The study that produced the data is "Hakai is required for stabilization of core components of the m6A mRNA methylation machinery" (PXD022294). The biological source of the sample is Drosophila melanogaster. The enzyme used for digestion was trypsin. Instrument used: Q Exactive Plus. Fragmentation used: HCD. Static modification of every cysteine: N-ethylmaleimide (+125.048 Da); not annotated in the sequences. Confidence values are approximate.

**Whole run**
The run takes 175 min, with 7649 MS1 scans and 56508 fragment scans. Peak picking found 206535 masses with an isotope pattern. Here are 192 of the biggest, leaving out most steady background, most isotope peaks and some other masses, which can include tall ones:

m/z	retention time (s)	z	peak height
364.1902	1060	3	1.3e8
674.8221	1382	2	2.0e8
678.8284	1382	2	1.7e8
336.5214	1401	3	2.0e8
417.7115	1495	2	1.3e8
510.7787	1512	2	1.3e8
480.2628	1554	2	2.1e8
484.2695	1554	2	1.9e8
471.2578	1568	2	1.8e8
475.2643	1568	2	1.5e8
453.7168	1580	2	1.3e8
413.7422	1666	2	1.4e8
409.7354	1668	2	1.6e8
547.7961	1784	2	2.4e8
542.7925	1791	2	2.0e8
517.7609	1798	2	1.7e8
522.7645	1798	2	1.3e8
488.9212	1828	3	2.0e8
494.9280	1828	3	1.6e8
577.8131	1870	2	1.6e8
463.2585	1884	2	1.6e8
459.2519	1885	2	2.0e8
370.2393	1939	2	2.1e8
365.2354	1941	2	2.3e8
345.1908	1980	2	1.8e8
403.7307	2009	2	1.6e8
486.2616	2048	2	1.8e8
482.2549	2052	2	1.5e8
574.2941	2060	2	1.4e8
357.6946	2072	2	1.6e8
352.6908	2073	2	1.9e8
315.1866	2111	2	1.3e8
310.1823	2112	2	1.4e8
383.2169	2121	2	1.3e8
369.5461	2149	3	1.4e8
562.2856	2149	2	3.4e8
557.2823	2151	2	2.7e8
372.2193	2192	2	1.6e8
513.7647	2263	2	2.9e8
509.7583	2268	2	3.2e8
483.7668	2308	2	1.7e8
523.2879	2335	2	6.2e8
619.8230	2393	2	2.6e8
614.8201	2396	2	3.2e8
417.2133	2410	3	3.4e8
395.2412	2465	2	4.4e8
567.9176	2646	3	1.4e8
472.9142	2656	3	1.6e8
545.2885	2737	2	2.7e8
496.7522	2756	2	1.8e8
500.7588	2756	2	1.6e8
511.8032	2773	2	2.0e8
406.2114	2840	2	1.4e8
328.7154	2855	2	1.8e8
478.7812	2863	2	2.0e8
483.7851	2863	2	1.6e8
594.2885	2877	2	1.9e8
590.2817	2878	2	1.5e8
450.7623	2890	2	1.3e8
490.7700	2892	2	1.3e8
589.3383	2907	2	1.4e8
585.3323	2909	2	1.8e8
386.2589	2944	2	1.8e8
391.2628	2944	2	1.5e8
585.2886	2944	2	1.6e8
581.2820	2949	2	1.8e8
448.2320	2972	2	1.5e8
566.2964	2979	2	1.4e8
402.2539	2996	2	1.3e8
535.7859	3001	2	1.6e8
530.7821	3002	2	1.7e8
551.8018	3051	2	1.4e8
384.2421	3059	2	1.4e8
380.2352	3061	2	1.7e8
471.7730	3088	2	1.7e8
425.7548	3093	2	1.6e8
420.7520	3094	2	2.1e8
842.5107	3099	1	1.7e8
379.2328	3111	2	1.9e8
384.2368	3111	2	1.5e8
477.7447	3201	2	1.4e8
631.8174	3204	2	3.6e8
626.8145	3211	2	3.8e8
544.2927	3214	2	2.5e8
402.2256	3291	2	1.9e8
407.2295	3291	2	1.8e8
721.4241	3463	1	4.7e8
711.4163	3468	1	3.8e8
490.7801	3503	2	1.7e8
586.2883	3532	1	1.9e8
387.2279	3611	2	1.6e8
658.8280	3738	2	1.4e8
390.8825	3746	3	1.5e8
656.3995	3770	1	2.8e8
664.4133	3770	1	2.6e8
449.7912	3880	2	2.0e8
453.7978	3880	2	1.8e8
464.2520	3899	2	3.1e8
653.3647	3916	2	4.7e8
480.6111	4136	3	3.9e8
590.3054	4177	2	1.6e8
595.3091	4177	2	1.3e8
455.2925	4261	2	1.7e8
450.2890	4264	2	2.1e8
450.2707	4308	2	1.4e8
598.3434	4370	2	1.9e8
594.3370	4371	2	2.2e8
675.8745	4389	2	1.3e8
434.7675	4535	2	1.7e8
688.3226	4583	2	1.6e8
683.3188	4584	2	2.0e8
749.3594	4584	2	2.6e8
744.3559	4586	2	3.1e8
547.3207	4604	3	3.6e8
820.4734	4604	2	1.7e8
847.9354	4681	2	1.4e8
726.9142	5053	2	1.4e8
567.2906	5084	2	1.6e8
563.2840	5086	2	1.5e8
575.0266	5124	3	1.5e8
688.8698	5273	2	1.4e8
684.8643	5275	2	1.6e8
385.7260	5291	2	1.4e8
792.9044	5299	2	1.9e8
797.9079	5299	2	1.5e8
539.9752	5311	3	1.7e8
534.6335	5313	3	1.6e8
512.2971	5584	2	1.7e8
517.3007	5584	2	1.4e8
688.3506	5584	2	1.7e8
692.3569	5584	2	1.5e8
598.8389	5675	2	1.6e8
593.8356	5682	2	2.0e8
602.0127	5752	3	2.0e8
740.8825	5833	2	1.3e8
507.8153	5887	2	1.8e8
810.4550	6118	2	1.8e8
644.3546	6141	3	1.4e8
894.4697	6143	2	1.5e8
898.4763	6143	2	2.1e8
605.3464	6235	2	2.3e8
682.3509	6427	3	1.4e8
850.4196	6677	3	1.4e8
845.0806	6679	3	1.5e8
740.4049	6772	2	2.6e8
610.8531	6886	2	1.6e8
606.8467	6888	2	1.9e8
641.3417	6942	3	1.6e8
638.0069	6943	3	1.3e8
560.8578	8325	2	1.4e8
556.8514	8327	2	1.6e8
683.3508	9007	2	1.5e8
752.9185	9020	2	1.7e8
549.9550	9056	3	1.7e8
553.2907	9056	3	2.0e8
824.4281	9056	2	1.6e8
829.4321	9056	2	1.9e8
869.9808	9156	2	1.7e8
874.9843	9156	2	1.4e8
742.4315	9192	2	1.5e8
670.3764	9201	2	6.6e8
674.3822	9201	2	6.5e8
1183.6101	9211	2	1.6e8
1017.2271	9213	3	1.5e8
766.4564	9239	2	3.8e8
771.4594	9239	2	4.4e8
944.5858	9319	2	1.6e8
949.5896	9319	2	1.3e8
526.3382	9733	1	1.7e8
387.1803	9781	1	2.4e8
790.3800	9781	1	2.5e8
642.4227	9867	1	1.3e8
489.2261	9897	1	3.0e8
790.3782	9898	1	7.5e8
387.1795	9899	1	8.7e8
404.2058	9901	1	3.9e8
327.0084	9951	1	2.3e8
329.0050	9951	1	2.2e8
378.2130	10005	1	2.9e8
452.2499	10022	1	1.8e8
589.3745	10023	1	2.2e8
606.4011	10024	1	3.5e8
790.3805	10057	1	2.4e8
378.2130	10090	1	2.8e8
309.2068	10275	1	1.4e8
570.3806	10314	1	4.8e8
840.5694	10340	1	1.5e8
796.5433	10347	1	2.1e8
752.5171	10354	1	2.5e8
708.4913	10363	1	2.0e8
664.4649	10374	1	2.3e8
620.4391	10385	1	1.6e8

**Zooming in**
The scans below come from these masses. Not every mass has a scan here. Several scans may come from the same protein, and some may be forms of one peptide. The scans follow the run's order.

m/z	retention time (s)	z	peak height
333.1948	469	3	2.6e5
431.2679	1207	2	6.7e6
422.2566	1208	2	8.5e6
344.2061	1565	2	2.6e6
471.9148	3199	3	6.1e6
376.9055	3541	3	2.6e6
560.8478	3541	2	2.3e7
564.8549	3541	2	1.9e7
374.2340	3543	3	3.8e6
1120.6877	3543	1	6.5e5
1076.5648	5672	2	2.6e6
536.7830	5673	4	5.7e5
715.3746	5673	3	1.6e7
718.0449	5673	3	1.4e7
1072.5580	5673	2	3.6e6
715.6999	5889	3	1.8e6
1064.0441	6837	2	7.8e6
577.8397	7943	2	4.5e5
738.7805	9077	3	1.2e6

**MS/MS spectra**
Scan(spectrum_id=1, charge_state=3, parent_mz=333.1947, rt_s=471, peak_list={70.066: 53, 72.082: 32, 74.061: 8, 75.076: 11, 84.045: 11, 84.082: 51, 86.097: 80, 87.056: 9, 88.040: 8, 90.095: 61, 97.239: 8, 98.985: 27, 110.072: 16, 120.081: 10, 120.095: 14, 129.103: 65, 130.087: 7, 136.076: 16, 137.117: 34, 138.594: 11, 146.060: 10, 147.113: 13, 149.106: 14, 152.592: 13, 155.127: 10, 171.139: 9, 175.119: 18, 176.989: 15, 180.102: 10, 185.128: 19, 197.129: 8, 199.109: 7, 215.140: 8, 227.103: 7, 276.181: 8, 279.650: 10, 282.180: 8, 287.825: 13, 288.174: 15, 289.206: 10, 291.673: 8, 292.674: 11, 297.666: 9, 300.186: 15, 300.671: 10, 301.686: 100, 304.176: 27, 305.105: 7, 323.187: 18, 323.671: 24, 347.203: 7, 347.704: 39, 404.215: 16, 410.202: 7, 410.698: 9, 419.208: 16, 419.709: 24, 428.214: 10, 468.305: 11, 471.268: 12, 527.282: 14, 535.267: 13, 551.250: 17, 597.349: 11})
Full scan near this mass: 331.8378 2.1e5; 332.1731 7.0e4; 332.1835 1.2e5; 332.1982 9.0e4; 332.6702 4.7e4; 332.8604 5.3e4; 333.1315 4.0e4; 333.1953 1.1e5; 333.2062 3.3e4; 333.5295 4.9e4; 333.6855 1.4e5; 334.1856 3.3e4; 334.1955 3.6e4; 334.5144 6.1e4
ID: unknown

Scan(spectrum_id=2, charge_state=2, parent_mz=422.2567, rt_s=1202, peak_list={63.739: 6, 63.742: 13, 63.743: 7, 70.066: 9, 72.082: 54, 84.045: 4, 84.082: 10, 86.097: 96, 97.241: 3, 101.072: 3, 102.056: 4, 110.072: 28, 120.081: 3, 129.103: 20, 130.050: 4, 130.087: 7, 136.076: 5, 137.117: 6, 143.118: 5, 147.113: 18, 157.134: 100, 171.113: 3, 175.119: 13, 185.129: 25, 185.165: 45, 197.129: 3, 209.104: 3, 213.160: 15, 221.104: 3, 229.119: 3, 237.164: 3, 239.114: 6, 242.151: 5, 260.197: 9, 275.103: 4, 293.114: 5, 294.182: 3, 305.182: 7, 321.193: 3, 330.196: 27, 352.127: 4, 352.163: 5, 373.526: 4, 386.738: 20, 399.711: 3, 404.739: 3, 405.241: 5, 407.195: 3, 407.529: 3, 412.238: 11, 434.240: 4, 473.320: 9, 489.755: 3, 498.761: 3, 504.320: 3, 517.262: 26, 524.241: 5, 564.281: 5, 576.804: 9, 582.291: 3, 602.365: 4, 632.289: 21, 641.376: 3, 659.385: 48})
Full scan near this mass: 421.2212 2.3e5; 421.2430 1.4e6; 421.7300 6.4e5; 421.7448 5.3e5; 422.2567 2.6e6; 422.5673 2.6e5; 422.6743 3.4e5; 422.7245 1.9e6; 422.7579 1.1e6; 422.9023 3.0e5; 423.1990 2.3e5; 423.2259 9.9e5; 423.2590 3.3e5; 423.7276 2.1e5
ID: AIGEGLKR (fair, 70%) or none of these (speculative, 30%)
Source protein: Ran GTPase-activating protein (RanGAP, Q9VIW3), if the peptide is right
Labelled peaks: 175.119 (y1) | 473.320 (y4) | 237.164 (y4^2+) | 602.365 (y5) | 659.385 (y6) | 330.196 (y6^2+) | 386.738 (y7^2+) | 185.129 (b2) | 242.151 (b3) | 641.376 (y6-H2O) | 321.193 (y6-H2O^2+) | 157.134 (a2) | 143.118 (int(IG-CO)) | 171.113 (int(IG)) | 84.045 (imm. E-H2O) | 84.082 (imm. K-NH3) | 86.097 (imm. L/I) | 102.056 (imm. E)

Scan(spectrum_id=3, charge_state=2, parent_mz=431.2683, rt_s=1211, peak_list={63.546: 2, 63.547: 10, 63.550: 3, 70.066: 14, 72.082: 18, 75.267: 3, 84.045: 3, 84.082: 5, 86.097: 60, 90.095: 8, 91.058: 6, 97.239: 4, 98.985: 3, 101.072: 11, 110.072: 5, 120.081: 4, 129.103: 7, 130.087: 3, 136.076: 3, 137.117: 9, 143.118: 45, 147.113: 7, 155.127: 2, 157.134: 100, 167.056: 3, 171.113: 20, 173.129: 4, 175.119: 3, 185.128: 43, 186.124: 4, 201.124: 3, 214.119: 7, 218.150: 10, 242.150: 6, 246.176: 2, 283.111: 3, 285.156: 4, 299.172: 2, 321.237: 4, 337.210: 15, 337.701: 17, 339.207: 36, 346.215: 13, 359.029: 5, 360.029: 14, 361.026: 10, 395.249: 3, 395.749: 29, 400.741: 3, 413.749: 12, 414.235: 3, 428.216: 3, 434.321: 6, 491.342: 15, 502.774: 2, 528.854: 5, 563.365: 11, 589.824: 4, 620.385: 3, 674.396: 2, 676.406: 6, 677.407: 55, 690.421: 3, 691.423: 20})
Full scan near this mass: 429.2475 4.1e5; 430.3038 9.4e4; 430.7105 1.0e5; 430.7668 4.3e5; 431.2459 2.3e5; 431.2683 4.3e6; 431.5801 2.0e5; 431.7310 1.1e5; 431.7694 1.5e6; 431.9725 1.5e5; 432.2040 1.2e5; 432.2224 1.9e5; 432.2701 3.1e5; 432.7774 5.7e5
ID: AIGEGLK[+8.0142]R[+10.0083] (firm, 99%)
Source protein: Ran GTPase-activating protein (RanGAP, Q9VIW3)
Labelled peaks: 321.237 (y2) | 434.321 (y3) | 491.342 (y4) | 246.176 (y4^2+) | 620.385 (y5) | 395.749 (y7^2+) | 185.128 (b2) | 242.150 (b3) | 428.216 (b5) | 677.407 (b7) | 339.207 (b7^2+) | 157.134 (a2) | 143.118 (int(IG-CO)) | 171.113 (int(IG)) | 84.045 (imm. E-H2O) | 86.097 (imm. L/I)

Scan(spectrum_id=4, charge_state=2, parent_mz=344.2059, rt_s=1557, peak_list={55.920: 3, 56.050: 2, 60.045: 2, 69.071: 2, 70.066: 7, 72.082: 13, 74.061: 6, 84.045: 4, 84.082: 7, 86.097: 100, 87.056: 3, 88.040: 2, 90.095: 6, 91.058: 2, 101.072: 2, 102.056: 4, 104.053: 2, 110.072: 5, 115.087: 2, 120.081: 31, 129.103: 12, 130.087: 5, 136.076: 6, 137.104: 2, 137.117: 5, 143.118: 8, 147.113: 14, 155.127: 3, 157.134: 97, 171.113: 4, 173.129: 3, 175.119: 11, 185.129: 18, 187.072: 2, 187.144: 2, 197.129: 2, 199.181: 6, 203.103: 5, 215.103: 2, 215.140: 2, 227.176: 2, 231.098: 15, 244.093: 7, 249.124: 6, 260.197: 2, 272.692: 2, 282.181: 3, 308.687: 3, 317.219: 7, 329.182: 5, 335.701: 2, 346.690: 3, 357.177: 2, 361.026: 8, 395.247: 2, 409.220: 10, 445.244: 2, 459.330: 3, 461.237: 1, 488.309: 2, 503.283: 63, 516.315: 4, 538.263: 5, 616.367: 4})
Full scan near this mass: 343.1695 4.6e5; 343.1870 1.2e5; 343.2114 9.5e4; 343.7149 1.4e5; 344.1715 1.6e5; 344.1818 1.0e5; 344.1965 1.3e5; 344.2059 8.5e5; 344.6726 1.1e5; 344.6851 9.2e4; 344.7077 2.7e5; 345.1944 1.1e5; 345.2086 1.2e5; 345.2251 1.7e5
Relative to scan 3, this peptide measures about 174.12 Da lighter. Recurring here: that scan's b2. Moved by the same mass, divided by the ion's charge: scan 3's y2 to 147.113 (y1 here), y3 to 260.197 (y2 here), y4 to 317.219 (y3 here), y7^2+ to 308.687 (y6^2+ here).
ID: AIGEGLK (fair, 75%) or none of these (speculative, 25%)
Source protein: Ran GTPase-activating protein (RanGAP, Q9VIW3), if the peptide is right
Labelled peaks: 147.113 (y1) | 260.197 (y2) | 317.219 (y3) | 503.283 (y5) | 616.367 (y6) | 308.687 (y6^2+) | 185.129 (b2) | 129.103 (y1-H2O) | 130.087 (y1-NH3) | 157.134 (a2) | 143.118 (int(IG-CO)) | 171.113 (int(IG)) | 187.072 (int(GE)) | 244.093 (int(GEG)) | 357.177 (int(IGEG)) | 84.045 (imm. E-H2O) | 84.082 (imm. K-NH3) | 86.097 (imm. L/I) | 102.056 (imm. E)

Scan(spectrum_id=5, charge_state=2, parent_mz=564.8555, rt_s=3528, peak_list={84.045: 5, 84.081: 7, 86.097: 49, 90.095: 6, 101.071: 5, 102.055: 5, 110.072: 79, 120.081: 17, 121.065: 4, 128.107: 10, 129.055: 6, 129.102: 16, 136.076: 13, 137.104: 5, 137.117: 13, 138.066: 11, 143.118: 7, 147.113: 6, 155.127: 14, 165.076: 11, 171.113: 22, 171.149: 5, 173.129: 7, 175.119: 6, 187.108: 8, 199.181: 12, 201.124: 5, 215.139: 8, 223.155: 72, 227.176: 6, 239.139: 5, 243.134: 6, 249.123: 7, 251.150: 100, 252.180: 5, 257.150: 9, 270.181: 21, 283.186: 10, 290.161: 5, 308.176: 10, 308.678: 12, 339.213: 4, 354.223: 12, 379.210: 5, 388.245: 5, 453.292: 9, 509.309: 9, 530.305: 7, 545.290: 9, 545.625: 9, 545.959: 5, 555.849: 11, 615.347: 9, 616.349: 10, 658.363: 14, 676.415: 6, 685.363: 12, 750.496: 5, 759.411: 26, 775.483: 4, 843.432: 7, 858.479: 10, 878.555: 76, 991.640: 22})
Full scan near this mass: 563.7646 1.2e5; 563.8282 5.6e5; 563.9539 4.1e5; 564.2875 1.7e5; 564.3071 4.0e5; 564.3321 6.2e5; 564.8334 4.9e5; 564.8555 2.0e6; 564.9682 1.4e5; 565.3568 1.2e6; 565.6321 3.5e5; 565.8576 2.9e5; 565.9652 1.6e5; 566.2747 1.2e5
ID: HLGAALIVAGAK[+8.0142] (firm, 99%)
Source protein: Ran GTPase-activating protein (RanGAP, Q9VIW3)
Labelled peaks: 155.127 (y1) | 283.186 (y3) | 354.223 (y4) | 453.292 (y5) | 750.496 (y8) | 878.555 (y10) | 991.640 (y11) | 251.150 (b2) | 379.210 (b4) | 676.415 (b7) | 775.483 (b8) | 388.245 (b8^2+) | 137.117 (y1-H2O) | 290.161 (b3-H2O) | 223.155 (a2) | 555.849 (prec-H2O^2+) | 143.118 (int(LG-CO)) | 171.113 (int(LG)) | 199.181 (int(LI-CO)) | 227.176 (int(LI)) | 86.097 (imm. L/I) | 110.072 (imm. H)

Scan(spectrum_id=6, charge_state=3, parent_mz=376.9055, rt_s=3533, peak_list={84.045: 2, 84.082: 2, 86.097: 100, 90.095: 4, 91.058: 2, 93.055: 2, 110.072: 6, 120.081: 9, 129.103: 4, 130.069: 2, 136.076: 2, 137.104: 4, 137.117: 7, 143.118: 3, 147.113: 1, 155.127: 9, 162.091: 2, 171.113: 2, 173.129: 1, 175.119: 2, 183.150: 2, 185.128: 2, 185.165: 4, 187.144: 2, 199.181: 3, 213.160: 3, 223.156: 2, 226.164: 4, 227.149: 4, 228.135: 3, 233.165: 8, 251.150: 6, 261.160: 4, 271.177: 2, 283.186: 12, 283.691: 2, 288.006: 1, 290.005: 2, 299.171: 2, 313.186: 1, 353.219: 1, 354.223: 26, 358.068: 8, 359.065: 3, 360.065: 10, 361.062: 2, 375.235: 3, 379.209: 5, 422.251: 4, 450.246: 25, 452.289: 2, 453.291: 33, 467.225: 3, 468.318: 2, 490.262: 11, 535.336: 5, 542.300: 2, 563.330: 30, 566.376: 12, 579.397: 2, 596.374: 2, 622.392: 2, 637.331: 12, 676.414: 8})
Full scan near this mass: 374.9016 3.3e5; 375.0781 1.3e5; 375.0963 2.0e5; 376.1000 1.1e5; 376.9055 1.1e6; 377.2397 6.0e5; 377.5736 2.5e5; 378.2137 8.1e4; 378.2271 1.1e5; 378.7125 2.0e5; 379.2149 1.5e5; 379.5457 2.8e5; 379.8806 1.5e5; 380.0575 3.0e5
The same neutral mass as scan 5, at another charge and at about the same time. Recurring here: scan 5's b2, b4, b7, y1, y3, y4 and y5.
ID: HLGAALIVAGAK[+8.0142] (firm, 99%)
Source protein: Ran GTPase-activating protein (RanGAP, Q9VIW3)
Labelled peaks: 155.127 (y1) | 226.164 (y2) | 283.186 (y3) | 354.223 (y4) | 453.291 (y5) | 227.149 (y5^2+) | 566.376 (y6) | 283.691 (y6^2+) | 251.150 (b2) | 379.209 (b4) | 450.246 (b5) | 563.330 (b6) | 676.414 (b7) | 137.117 (y1-H2O) | 223.156 (a2) | 422.251 (a5) | 535.336 (a6) | 143.118 (int(LG-CO)) | 171.113 (int(LG)) | 185.128 (int(AL)) | 185.165 (int(IV-CO)) | 213.160 (int(IV)) | 228.135 (int(VAG)) | 299.171 (int(VAGA)) | 313.186 (int(LGAA)) | 86.097 (imm. L/I) | 110.072 (imm. H)

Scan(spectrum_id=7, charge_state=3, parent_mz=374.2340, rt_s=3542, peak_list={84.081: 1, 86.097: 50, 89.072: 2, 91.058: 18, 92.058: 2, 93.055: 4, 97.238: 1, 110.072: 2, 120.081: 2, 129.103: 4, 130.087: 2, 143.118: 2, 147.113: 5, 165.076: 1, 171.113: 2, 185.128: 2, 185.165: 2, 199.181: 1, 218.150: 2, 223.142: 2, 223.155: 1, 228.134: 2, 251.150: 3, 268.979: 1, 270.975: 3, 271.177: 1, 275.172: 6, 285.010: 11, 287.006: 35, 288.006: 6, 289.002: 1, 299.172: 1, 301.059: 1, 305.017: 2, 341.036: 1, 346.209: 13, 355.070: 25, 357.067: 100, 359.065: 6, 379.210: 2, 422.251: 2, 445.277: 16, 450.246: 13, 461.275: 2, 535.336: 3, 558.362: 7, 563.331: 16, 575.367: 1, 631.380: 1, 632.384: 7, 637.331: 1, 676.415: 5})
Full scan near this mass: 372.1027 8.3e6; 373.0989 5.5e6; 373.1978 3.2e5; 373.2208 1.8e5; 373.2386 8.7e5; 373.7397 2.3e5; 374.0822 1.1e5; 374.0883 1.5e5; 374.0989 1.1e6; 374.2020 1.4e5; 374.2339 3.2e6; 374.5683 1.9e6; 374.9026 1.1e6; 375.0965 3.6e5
Against scan 6, the neutral mass is about 8.01 Da lighter. Shared peaks include that scan's b2, b4, b5, b6 and b7. Moved by the same mass: scan 6's y1 to 147.113, y2 to 218.150, y3 to 275.172, y4 to 346.209, y5 to 445.277.
ID: HLGAALIVAGAK (firm, 99%)
Source protein: Ran GTPase-activating protein (RanGAP, Q9VIW3)
Labelled peaks: 147.113 (y1) | 218.150 (y2) | 275.172 (y3) | 346.209 (y4) | 445.277 (y5) | 223.142 (y5^2+) | 558.362 (y6) | 251.150 (b2) | 379.210 (b4) | 450.246 (b5) | 563.331 (b6) | 676.415 (b7) | 129.103 (y1-H2O) | 130.087 (y1-NH3) | 223.155 (a2) | 422.251 (a5) | 535.336 (a6) | 228.134 (int(VAG)) | 299.172 (int(VAGA)) | 84.081 (imm. K-NH3) | 86.097 (imm. L/I) | 110.072 (imm. H)

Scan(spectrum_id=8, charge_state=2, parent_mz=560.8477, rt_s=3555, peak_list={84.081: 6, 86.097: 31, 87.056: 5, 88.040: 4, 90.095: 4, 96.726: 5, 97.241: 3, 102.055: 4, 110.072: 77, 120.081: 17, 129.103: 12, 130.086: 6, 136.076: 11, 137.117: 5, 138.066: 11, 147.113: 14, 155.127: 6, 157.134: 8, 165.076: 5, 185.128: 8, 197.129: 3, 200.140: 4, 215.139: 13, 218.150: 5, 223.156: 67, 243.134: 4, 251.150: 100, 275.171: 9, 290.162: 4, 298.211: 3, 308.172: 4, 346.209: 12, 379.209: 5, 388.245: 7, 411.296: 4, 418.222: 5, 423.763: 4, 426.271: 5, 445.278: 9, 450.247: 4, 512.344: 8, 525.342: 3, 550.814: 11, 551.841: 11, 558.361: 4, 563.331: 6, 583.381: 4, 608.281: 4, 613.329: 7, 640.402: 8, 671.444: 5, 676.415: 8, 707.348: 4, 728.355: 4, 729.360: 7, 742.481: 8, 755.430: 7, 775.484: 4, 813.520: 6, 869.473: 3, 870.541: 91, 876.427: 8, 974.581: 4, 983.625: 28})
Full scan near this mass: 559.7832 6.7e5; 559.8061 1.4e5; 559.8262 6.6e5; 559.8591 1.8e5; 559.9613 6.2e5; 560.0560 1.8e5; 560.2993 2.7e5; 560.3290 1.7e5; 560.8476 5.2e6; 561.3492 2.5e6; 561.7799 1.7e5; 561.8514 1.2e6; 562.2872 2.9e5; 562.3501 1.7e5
The same neutral mass as scan 7, at another charge and at about the same time. Recurring here: that scan's b6, b7, y1, y2, y3, y4, y5 and y6.
ID: HLGAALIVAGAK (firm, 99%)
Source protein: Ran GTPase-activating protein (RanGAP, Q9VIW3)
Labelled peaks: 147.113 (y1) | 218.150 (y2) | 275.171 (y3) | 346.209 (y4) | 445.278 (y5) | 558.361 (y6) | 671.444 (y7) | 742.481 (y8) | 813.520 (y9) | 870.541 (y10) | 983.625 (y11) | 251.150 (b2) | 308.172 (b3) | 379.209 (b4) | 450.247 (b5) | 563.331 (b6) | 676.415 (b7) | 775.484 (b8) | 388.245 (b8^2+) | 423.763 (b9^2+) | 974.581 (b11) | 129.103 (y1-H2O) | 130.086 (y1-NH3) | 200.140 (y2-H2O) | 290.162 (b3-H2O) | 223.156 (a2) | 551.841 (prec-H2O^2+) | 157.134 (int(AL-CO)) | 185.128 (int(AL)) | 298.211 (int(ALI)) | 84.081 (imm. K-NH3) | 86.097 (imm. L/I) | 110.072 (imm. H)

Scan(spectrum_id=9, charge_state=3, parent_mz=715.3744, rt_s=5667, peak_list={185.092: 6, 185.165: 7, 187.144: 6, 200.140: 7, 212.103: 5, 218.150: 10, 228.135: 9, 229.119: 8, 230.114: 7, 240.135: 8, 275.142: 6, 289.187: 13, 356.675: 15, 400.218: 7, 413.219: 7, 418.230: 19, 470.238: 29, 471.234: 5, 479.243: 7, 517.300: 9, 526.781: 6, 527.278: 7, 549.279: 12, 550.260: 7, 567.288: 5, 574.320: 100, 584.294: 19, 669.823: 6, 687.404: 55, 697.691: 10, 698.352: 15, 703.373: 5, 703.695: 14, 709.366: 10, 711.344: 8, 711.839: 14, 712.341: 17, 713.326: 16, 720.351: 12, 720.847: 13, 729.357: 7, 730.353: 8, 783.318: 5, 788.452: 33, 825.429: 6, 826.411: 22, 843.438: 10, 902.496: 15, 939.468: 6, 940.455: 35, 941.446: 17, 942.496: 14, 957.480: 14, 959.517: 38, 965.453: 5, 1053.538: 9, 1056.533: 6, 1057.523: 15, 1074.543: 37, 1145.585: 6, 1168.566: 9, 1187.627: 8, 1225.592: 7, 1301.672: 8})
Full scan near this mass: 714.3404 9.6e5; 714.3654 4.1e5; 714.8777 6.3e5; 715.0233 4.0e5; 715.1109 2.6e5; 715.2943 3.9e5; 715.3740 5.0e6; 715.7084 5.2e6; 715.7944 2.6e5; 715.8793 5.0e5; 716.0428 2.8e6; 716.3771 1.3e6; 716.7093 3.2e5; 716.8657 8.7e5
ID: QTTVHYLNLDGNTLGVEAAK (firm, 99%)
Source protein: Ran GTPase-activating protein (RanGAP, Q9VIW3)
Labelled peaks: 218.150 (y2) | 289.187 (y3) | 418.230 (y4) | 517.300 (y5) | 574.320 (y6) | 687.404 (y7) | 788.452 (y8) | 902.496 (y9) | 959.517 (y10) | 1074.543 (y11) | 1187.627 (y12) | 1301.672 (y13) | 230.114 (b2) | 567.288 (b5) | 730.353 (b6) | 843.438 (b7) | 957.480 (b8) | 479.243 (b8^2+) | 729.357 (b13^2+) | 200.140 (y2-H2O) | 400.218 (y4-H2O) | 942.496 (y10-NH3) | 1056.533 (y11-H2O) | 1057.523 (y11-NH3) | 212.103 (b2-H2O) | 549.279 (b5-H2O) | 550.260 (b5-NH3) | 275.142 (b5-H2O^2+) | 712.341 (b6-H2O) | 713.326 (b6-NH3) | 356.675 (b6-H2O^2+) | 825.429 (b7-H2O) | 826.411 (b7-NH3) | 413.219 (b7-H2O^2+) | 939.468 (b8-H2O) | 940.455 (b8-NH3) | 470.238 (b8-H2O^2+) | 1053.538 (b9-NH3) | 526.781 (b9-H2O^2+) | 527.278 (b9-NH3^2+) | 1168.566 (b10-NH3) | 584.294 (b10-H2O^2+) | 1225.592 (b11-NH3) | 669.823 (b12-H2O^2+) | 720.351 (b13-H2O^2+) | 720.847 (b13-NH3^2+) | 709.366 (prec-H2O^3+) | 228.135 (int(LN)) | 229.119 (int(LD))

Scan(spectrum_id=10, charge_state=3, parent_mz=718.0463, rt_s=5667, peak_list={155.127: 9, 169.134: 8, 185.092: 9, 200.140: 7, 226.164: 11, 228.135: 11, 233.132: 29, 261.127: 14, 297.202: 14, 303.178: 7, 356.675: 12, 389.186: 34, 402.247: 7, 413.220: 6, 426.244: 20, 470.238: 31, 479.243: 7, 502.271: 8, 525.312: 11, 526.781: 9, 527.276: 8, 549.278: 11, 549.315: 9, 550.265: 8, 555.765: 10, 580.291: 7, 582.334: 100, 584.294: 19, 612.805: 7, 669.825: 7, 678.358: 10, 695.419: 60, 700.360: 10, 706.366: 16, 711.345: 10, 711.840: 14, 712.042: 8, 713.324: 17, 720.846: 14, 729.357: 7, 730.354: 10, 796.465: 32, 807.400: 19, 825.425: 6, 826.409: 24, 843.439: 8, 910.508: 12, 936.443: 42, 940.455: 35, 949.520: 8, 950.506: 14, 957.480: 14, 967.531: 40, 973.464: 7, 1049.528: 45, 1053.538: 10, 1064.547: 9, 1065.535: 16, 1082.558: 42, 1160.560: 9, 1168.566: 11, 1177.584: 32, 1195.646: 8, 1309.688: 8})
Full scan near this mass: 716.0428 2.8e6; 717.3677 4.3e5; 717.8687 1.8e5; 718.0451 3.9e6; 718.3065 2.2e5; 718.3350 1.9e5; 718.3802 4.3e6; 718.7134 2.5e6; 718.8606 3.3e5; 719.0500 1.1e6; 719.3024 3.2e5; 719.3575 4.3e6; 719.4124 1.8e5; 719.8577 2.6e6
Relative to scan 9, the neutral mass is about 8.02 Da heavier. Recurring here: that scan's b6, b7, b8, b8^2+ and b13^2+. Moved by the same mass: that scan's y2 to 226.164, y3 to 297.202, y4 to 426.244, y5 to 525.312, y6 to 582.334.
ID: QTTVHYLNLDGNTLGVEAAK[+8.0142] (firm, 99%)
Source protein: Ran GTPase-activating protein (RanGAP, Q9VIW3)
Labelled peaks: 155.127 (y1) | 226.164 (y2) | 297.202 (y3) | 426.244 (y4) | 525.312 (y5) | 582.334 (y6) | 695.419 (y7) | 796.465 (y8) | 910.508 (y9) | 967.531 (y10) | 1082.558 (y11) | 1195.646 (y12) | 1309.688 (y13) | 730.354 (b6) | 843.439 (b7) | 957.480 (b8) | 479.243 (b8^2+) | 729.357 (b13^2+) | 949.520 (y10-H2O) | 950.506 (y10-NH3) | 1064.547 (y11-H2O) | 1065.535 (y11-NH3) | 549.278 (b5-H2O) | 550.265 (b5-NH3) | 713.324 (b6-NH3) | 356.675 (b6-H2O^2+) | 825.425 (b7-H2O) | 826.409 (b7-NH3) | 413.220 (b7-H2O^2+) | 940.455 (b8-NH3) | 470.238 (b8-H2O^2+) | 1053.538 (b9-NH3) | 526.781 (b9-H2O^2+) | 527.276 (b9-NH3^2+) | 1168.566 (b10-NH3) | 584.294 (b10-H2O^2+) | 612.805 (b11-H2O^2+) | 669.825 (b12-H2O^2+) | 720.846 (b13-NH3^2+) | 712.042 (prec-H2O^3+) | 200.140 (int(LN-CO)) | 228.135 (int(LN))

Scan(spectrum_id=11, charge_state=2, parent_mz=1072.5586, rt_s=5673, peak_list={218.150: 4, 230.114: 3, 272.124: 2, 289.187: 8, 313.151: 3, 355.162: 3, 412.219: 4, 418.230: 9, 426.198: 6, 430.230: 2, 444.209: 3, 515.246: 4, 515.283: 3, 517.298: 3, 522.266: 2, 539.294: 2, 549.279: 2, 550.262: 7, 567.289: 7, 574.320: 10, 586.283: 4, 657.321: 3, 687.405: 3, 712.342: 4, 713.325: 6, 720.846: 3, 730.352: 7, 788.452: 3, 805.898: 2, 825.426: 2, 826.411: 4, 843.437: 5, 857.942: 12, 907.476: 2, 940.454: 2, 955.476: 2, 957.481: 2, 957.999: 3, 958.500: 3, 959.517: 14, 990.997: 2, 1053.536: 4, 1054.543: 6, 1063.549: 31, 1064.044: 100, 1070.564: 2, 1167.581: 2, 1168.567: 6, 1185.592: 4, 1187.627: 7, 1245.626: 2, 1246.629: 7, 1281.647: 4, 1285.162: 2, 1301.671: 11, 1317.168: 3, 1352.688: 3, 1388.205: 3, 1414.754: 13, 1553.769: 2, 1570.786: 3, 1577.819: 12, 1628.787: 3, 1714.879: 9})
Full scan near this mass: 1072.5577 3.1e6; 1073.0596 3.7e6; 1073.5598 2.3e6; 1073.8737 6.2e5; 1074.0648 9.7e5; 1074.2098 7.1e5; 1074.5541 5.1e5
Same neutral mass as scan 9, at another charge and at about the same time. Recurring here: scan 9's y4, y5, y6, y7, y8, y10, y12 and y13.
ID: QTTVHYLNLDGNTLGVEAAK (firm, 99%)
Source protein: Ran GTPase-activating protein (RanGAP, Q9VIW3)
Labelled peaks: 218.150 (y2) | 289.187 (y3) | 418.230 (y4) | 517.298 (y5) | 574.320 (y6) | 687.405 (y7) | 788.452 (y8) | 959.517 (y10) | 1187.627 (y12) | 1301.671 (y13) | 1414.754 (y14) | 1577.819 (y15) | 1714.879 (y16) | 857.942 (y16^2+) | 907.476 (y17^2+) | 957.999 (y18^2+) | 230.114 (b2) | 430.230 (b4) | 567.289 (b5) | 730.352 (b6) | 843.437 (b7) | 957.481 (b8) | 1070.564 (b9) | 1185.592 (b10) | 1570.786 (b14) | 313.151 (b3-H2O) | 412.219 (b4-H2O) | 549.279 (b5-H2O) | 550.262 (b5-NH3) | 712.342 (b6-H2O) | 713.325 (b6-NH3) | 825.426 (b7-H2O) | 826.411 (b7-NH3) | 940.454 (b8-NH3) | 1053.536 (b9-NH3) | 1167.581 (b10-H2O) | 1168.567 (b10-NH3) | 720.846 (b13-NH3^2+) | 1553.769 (b14-NH3) | 805.898 (b15-NH3^2+) | 955.476 (b18-NH3^2+) | 539.294 (a5) | 1063.549 (prec-H2O^2+) | 1064.044 (prec-NH3^2+) | 272.124 (int(EAA)) | 958.500 (y18^2+ M+1)

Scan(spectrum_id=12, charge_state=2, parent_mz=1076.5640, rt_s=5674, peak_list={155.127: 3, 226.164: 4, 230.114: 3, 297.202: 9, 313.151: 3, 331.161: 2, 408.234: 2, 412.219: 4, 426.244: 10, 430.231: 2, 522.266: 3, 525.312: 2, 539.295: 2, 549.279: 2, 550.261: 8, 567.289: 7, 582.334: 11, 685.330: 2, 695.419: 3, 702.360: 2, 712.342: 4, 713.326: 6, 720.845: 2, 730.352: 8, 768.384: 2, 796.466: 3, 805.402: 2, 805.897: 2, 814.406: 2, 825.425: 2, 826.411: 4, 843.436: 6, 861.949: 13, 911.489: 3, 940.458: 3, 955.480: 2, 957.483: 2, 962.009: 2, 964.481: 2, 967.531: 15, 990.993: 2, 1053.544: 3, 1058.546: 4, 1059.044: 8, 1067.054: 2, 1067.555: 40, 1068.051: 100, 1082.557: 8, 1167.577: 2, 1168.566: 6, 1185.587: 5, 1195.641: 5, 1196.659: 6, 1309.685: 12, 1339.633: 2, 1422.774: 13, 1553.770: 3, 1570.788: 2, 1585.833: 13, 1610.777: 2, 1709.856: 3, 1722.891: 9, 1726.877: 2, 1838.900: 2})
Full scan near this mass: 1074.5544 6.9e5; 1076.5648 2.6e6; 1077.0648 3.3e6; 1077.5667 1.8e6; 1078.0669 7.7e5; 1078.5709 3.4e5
Same neutral mass as scan 10, at another charge and at about the same time. Recurring here: scan 10's y5, y6, y7, y8, y10, y11, y12 and y13.
ID: QTTVHYLNLDGNTLGVEAAK[+8.0142] (firm, 99%)
Source protein: Ran GTPase-activating protein (RanGAP, Q9VIW3)
Labelled peaks: 155.127 (y1) | 226.164 (y2) | 297.202 (y3) | 426.244 (y4) | 525.312 (y5) | 582.334 (y6) | 695.419 (y7) | 796.466 (y8) | 967.531 (y10) | 1082.557 (y11) | 1195.641 (y12) | 1309.685 (y13) | 1422.774 (y14) | 1585.833 (y15) | 1722.891 (y16) | 861.949 (y16^2+) | 911.489 (y17^2+) | 962.009 (y18^2+) | 230.114 (b2) | 331.161 (b3) | 430.231 (b4) | 567.289 (b5) | 730.352 (b6) | 843.436 (b7) | 957.483 (b8) | 1185.587 (b10) | 1570.788 (b14) | 814.406 (b15^2+) | 1726.877 (b16) | 408.234 (y4-H2O) | 313.151 (b3-H2O) | 412.219 (b4-H2O) | 549.279 (b5-H2O) | 550.261 (b5-NH3) | 712.342 (b6-H2O) | 713.326 (b6-NH3) | 825.425 (b7-H2O) | 826.411 (b7-NH3) | 940.458 (b8-NH3) | 1053.544 (b9-NH3) | 1167.577 (b10-H2O) | 1168.566 (b10-NH3) | 1339.633 (b12-NH3) | 720.845 (b13-NH3^2+) | 1553.770 (b14-NH3) | 1610.777 (b15-NH3) | 805.402 (b15-H2O^2+) | 805.897 (b15-NH3^2+) | 1709.856 (b16-NH3) | 1838.900 (b17-NH3) | 990.993 (b19-NH3^2+) | 539.295 (a5) | 702.360 (a6) | 1067.555 (prec-H2O^2+) | 1068.051 (prec-NH3^2+)

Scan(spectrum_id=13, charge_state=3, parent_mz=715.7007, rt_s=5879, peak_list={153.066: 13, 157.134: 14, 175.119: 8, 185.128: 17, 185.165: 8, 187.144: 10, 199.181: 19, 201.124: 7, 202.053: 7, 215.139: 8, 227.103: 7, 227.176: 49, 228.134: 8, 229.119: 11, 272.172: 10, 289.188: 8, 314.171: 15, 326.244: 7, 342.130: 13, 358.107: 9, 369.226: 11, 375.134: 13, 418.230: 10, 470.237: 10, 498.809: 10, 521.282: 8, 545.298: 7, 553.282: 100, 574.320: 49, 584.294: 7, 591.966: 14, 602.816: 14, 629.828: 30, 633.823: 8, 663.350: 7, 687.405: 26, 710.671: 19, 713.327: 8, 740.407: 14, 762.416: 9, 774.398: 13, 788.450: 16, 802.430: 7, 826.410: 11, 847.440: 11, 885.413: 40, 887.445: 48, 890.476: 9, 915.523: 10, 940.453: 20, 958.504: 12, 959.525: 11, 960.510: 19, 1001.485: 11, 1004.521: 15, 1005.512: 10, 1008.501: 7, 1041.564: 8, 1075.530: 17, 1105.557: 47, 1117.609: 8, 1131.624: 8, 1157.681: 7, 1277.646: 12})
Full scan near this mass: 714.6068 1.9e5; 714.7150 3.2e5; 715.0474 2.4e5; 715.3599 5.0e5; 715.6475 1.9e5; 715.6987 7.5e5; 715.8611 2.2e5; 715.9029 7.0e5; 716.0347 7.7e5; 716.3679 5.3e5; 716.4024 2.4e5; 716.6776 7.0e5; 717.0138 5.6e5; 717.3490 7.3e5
Against scan 11, the neutral mass is about 0.98 Da heavier. Recurring here: that scan's y3, y4, y6, y7 and y8. Shifted by that mass: that scan's y10 to 960.510.
ID: QTTVHYLNLDGN[+0.9840]TLGVEAAK (good, 85%) or none of these (speculative, 15%)
Source protein: Ran GTPase-activating protein (RanGAP, Q9VIW3)
Labelled peaks: 289.188 (y3) | 418.230 (y4) | 574.320 (y6) | 687.405 (y7) | 788.450 (y8) | 960.510 (y10) | 1075.530 (y11) | 201.124 (y2-NH3) | 713.327 (b6-NH3) | 826.410 (b7-NH3) | 940.453 (b8-NH3) | 470.237 (b8-H2O^2+) | 584.294 (b10-H2O^2+)

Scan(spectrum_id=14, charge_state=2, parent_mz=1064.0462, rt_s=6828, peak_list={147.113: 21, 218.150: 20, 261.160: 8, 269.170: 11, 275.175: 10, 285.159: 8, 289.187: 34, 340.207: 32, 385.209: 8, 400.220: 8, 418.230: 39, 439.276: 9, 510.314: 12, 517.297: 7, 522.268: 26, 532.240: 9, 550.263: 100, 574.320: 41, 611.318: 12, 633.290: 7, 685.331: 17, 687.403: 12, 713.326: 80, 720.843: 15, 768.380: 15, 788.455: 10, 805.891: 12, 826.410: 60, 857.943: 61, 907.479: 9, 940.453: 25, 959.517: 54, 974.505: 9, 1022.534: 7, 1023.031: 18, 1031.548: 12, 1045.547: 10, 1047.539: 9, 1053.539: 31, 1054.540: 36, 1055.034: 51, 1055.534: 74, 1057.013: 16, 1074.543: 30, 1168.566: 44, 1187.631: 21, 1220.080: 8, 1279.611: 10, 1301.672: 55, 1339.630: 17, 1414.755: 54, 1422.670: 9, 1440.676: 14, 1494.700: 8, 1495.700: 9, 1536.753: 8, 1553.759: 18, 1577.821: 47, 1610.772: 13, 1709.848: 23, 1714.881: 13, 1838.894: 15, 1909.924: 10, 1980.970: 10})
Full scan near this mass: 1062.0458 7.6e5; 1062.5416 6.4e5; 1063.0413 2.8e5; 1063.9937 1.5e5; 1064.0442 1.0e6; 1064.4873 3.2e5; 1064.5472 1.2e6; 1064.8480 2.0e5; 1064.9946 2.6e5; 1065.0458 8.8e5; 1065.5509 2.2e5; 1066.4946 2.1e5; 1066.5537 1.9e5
Relative to scan 9, the neutral mass is about 17.02 Da lighter. Shared peaks include scan 9's y5, y6, y7, y8, y10, y11, y12 and y13. Shifted by that mass, divided by the ion's charge: that scan's b5 to 550.263, b6 to 713.326, b7 to 826.410, b8 to 940.453, b13^2+ to 720.843.
ID: [-17.0265]-QTTVHYLNLDGNTLGVEAAK (firm, 99%)
Source protein: Ran GTPase-activating protein (RanGAP, Q9VIW3)
Labelled peaks: 147.113 (y1) | 218.150 (y2) | 289.187 (y3) | 418.230 (y4) | 517.297 (y5) | 574.320 (y6) | 687.403 (y7) | 788.455 (y8) | 959.517 (y10) | 1074.543 (y11) | 1187.631 (y12) | 1301.672 (y13) | 1414.755 (y14) | 1577.821 (y15) | 1714.881 (y16) | 857.943 (y16^2+) | 907.479 (y17^2+) | 550.263 (b5) | 713.326 (b6) | 826.410 (b7) | 940.453 (b8) | 1053.539 (b9) | 1168.566 (b10) | 1339.630 (b12) | 1440.676 (b13) | 720.843 (b13^2+) | 1553.759 (b14) | 1610.772 (b15) | 805.891 (b15^2+) | 1709.848 (b16) | 1838.894 (b17) | 1909.924 (b18) | 1980.970 (b19) | 400.220 (y4-H2O) | 1422.670 (b13-H2O) | 768.380 (b14-H2O^2+) | 522.268 (a5) | 685.331 (a6) | 1055.034 (prec-H2O^2+) | 1055.534 (prec-NH3^2+) | 1054.540 (b9 M+1)

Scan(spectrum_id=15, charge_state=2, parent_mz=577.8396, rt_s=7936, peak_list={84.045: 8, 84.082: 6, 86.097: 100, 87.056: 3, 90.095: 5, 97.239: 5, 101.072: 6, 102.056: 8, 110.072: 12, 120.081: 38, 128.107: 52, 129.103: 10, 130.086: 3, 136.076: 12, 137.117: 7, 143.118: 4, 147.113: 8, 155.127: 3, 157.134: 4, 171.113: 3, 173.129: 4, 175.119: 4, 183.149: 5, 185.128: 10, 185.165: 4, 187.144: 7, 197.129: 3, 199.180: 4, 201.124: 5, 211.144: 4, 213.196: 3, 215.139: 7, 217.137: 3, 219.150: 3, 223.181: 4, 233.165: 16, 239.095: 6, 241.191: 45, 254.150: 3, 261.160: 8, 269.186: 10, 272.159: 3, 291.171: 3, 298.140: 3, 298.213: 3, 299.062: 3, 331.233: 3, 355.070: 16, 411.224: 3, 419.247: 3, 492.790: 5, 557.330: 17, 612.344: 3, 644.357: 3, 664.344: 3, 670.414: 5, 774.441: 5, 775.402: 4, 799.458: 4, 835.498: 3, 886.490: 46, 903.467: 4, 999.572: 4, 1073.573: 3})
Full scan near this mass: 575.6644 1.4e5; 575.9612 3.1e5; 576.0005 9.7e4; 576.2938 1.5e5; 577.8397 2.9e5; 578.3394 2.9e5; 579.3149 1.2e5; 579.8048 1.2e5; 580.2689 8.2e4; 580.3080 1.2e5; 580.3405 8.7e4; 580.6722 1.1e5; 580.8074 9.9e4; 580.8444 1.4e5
ID: [+42.0106]-LISEIPEALK (good, 90%)
Source protein: Ran GTPase-activating protein (RanGAP, Q9VIW3)
Labelled peaks: 147.113 (y1) | 331.233 (y3) | 557.330 (y5) | 670.414 (y6) | 799.458 (y7) | 886.490 (y8) | 999.572 (y9) | 269.186 (b2) | 129.103 (y1-H2O) | 130.086 (y1-NH3) | 128.107 (a1) | 241.191 (a2) | 157.134 (int(AL-CO)) | 173.129 (int(IS-CO)) | 183.149 (int(IP-CO)) | 185.128 (int(AL)) | 201.124 (int(IS)) | 211.144 (int(IP)) | 298.140 (int(PEA)) | 411.224 (int(IPEA)) | 84.045 (imm. E-H2O) | 84.082 (imm. K-NH3) | 86.097 (imm. L/I) | 102.056 (imm. E)

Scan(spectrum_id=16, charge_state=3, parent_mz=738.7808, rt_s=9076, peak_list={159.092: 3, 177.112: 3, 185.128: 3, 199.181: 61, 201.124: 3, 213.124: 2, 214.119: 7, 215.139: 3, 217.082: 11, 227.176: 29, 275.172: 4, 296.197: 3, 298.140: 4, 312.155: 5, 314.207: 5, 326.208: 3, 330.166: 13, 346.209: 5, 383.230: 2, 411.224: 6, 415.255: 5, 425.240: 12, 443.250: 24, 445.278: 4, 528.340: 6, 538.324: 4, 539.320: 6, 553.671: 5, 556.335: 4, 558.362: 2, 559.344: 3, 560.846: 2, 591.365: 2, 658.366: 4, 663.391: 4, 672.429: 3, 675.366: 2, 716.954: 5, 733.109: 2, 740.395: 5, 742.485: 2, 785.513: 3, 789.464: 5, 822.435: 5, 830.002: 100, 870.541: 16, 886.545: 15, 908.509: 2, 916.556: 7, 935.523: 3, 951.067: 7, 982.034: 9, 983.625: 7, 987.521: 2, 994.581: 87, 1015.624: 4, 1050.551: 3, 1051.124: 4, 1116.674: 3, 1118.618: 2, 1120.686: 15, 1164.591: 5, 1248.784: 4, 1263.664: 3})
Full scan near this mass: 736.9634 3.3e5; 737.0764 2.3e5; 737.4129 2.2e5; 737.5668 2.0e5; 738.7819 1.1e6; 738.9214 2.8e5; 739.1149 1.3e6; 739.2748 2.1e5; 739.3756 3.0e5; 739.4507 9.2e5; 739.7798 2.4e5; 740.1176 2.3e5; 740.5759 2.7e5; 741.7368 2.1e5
Against scan 8, this peptide measures about 1093.64 Da heavier. The peaks in common include that scan's y3, y4, y5, y6, y8, y10 and y11.
ID: LISEIPEALKHLGAALIVAGAK (firm, 99%)
Source protein: Ran GTPase-activating protein (RanGAP, Q9VIW3)
Labelled peaks: 275.172 (y3) | 346.209 (y4) | 445.278 (y5) | 558.362 (y6) | 742.485 (y8) | 870.541 (y10) | 983.625 (y11) | 1120.686 (y12) | 560.846 (y12^2+) | 1248.784 (y13) | 716.954 (y15^2+) | 830.002 (y17^2+) | 886.545 (y18^2+) | 951.067 (y19^2+) | 994.581 (y20^2+) | 663.391 (y20^3+) | 1051.124 (y21^2+) | 227.176 (b2) | 314.207 (b3) | 443.250 (b4) | 556.335 (b5) | 201.124 (y2-NH3) | 296.197 (b3-H2O) | 425.240 (b4-H2O) | 538.324 (b5-H2O) | 199.181 (a2) | 415.255 (a4) | 528.340 (a5) | 733.109 (prec-NH3^3+) | 185.128 (int(AL)) | 217.082 (int(SE)) | 298.140 (int(PEA)) | 312.155 (int(ISE-H2O)) | 330.166 (int(ISE)) | 411.224 (int(IPEA)) | 539.320 (int(PEALK))

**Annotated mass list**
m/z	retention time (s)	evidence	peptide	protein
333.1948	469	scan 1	unknown	-
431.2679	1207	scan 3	AIGEGLK[+8.0142]R[+10.0083]	RanGAP
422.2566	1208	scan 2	AIGEGLKR (uncertain)	RanGAP, if the peptide is right
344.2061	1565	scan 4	AIGEGLK (uncertain)	RanGAP, if the peptide is right
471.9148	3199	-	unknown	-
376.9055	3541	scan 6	HLGAALIVAGAK[+8.0142]	RanGAP
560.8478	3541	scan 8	HLGAALIVAGAK	RanGAP
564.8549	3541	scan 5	HLGAALIVAGAK[+8.0142]	RanGAP
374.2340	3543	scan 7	HLGAALIVAGAK	RanGAP
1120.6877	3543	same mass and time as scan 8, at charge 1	HLGAALIVAGAK	RanGAP
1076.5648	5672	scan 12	QTTVHYLNLDGNTLGVEAAK[+8.0142]	RanGAP
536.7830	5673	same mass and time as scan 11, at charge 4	QTTVHYLNLDGNTLGVEAAK	RanGAP
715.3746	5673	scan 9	QTTVHYLNLDGNTLGVEAAK	RanGAP
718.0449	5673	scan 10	QTTVHYLNLDGNTLGVEAAK[+8.0142]	RanGAP
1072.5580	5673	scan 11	QTTVHYLNLDGNTLGVEAAK	RanGAP
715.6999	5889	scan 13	QTTVHYLNLDGN[+0.9840]TLGVEAAK	RanGAP
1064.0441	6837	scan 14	[-17.0265]-QTTVHYLNLDGNTLGVEAAK	RanGAP
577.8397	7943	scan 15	[+42.0106]-LISEIPEALK	RanGAP
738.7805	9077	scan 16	LISEIPEALKHLGAALIVAGAK	RanGAP

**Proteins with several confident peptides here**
- Scans 3, 5, 6, 7, 8, 9, 10, 11, 12, 13, 14, 15 and 16: 5 peptides of Ran GTPase-activating protein (RanGAP, Q9VIW3). These scans cover residues 44-71 and 88-109 of its 596 residues. Scans 2 and 4 may belong here too.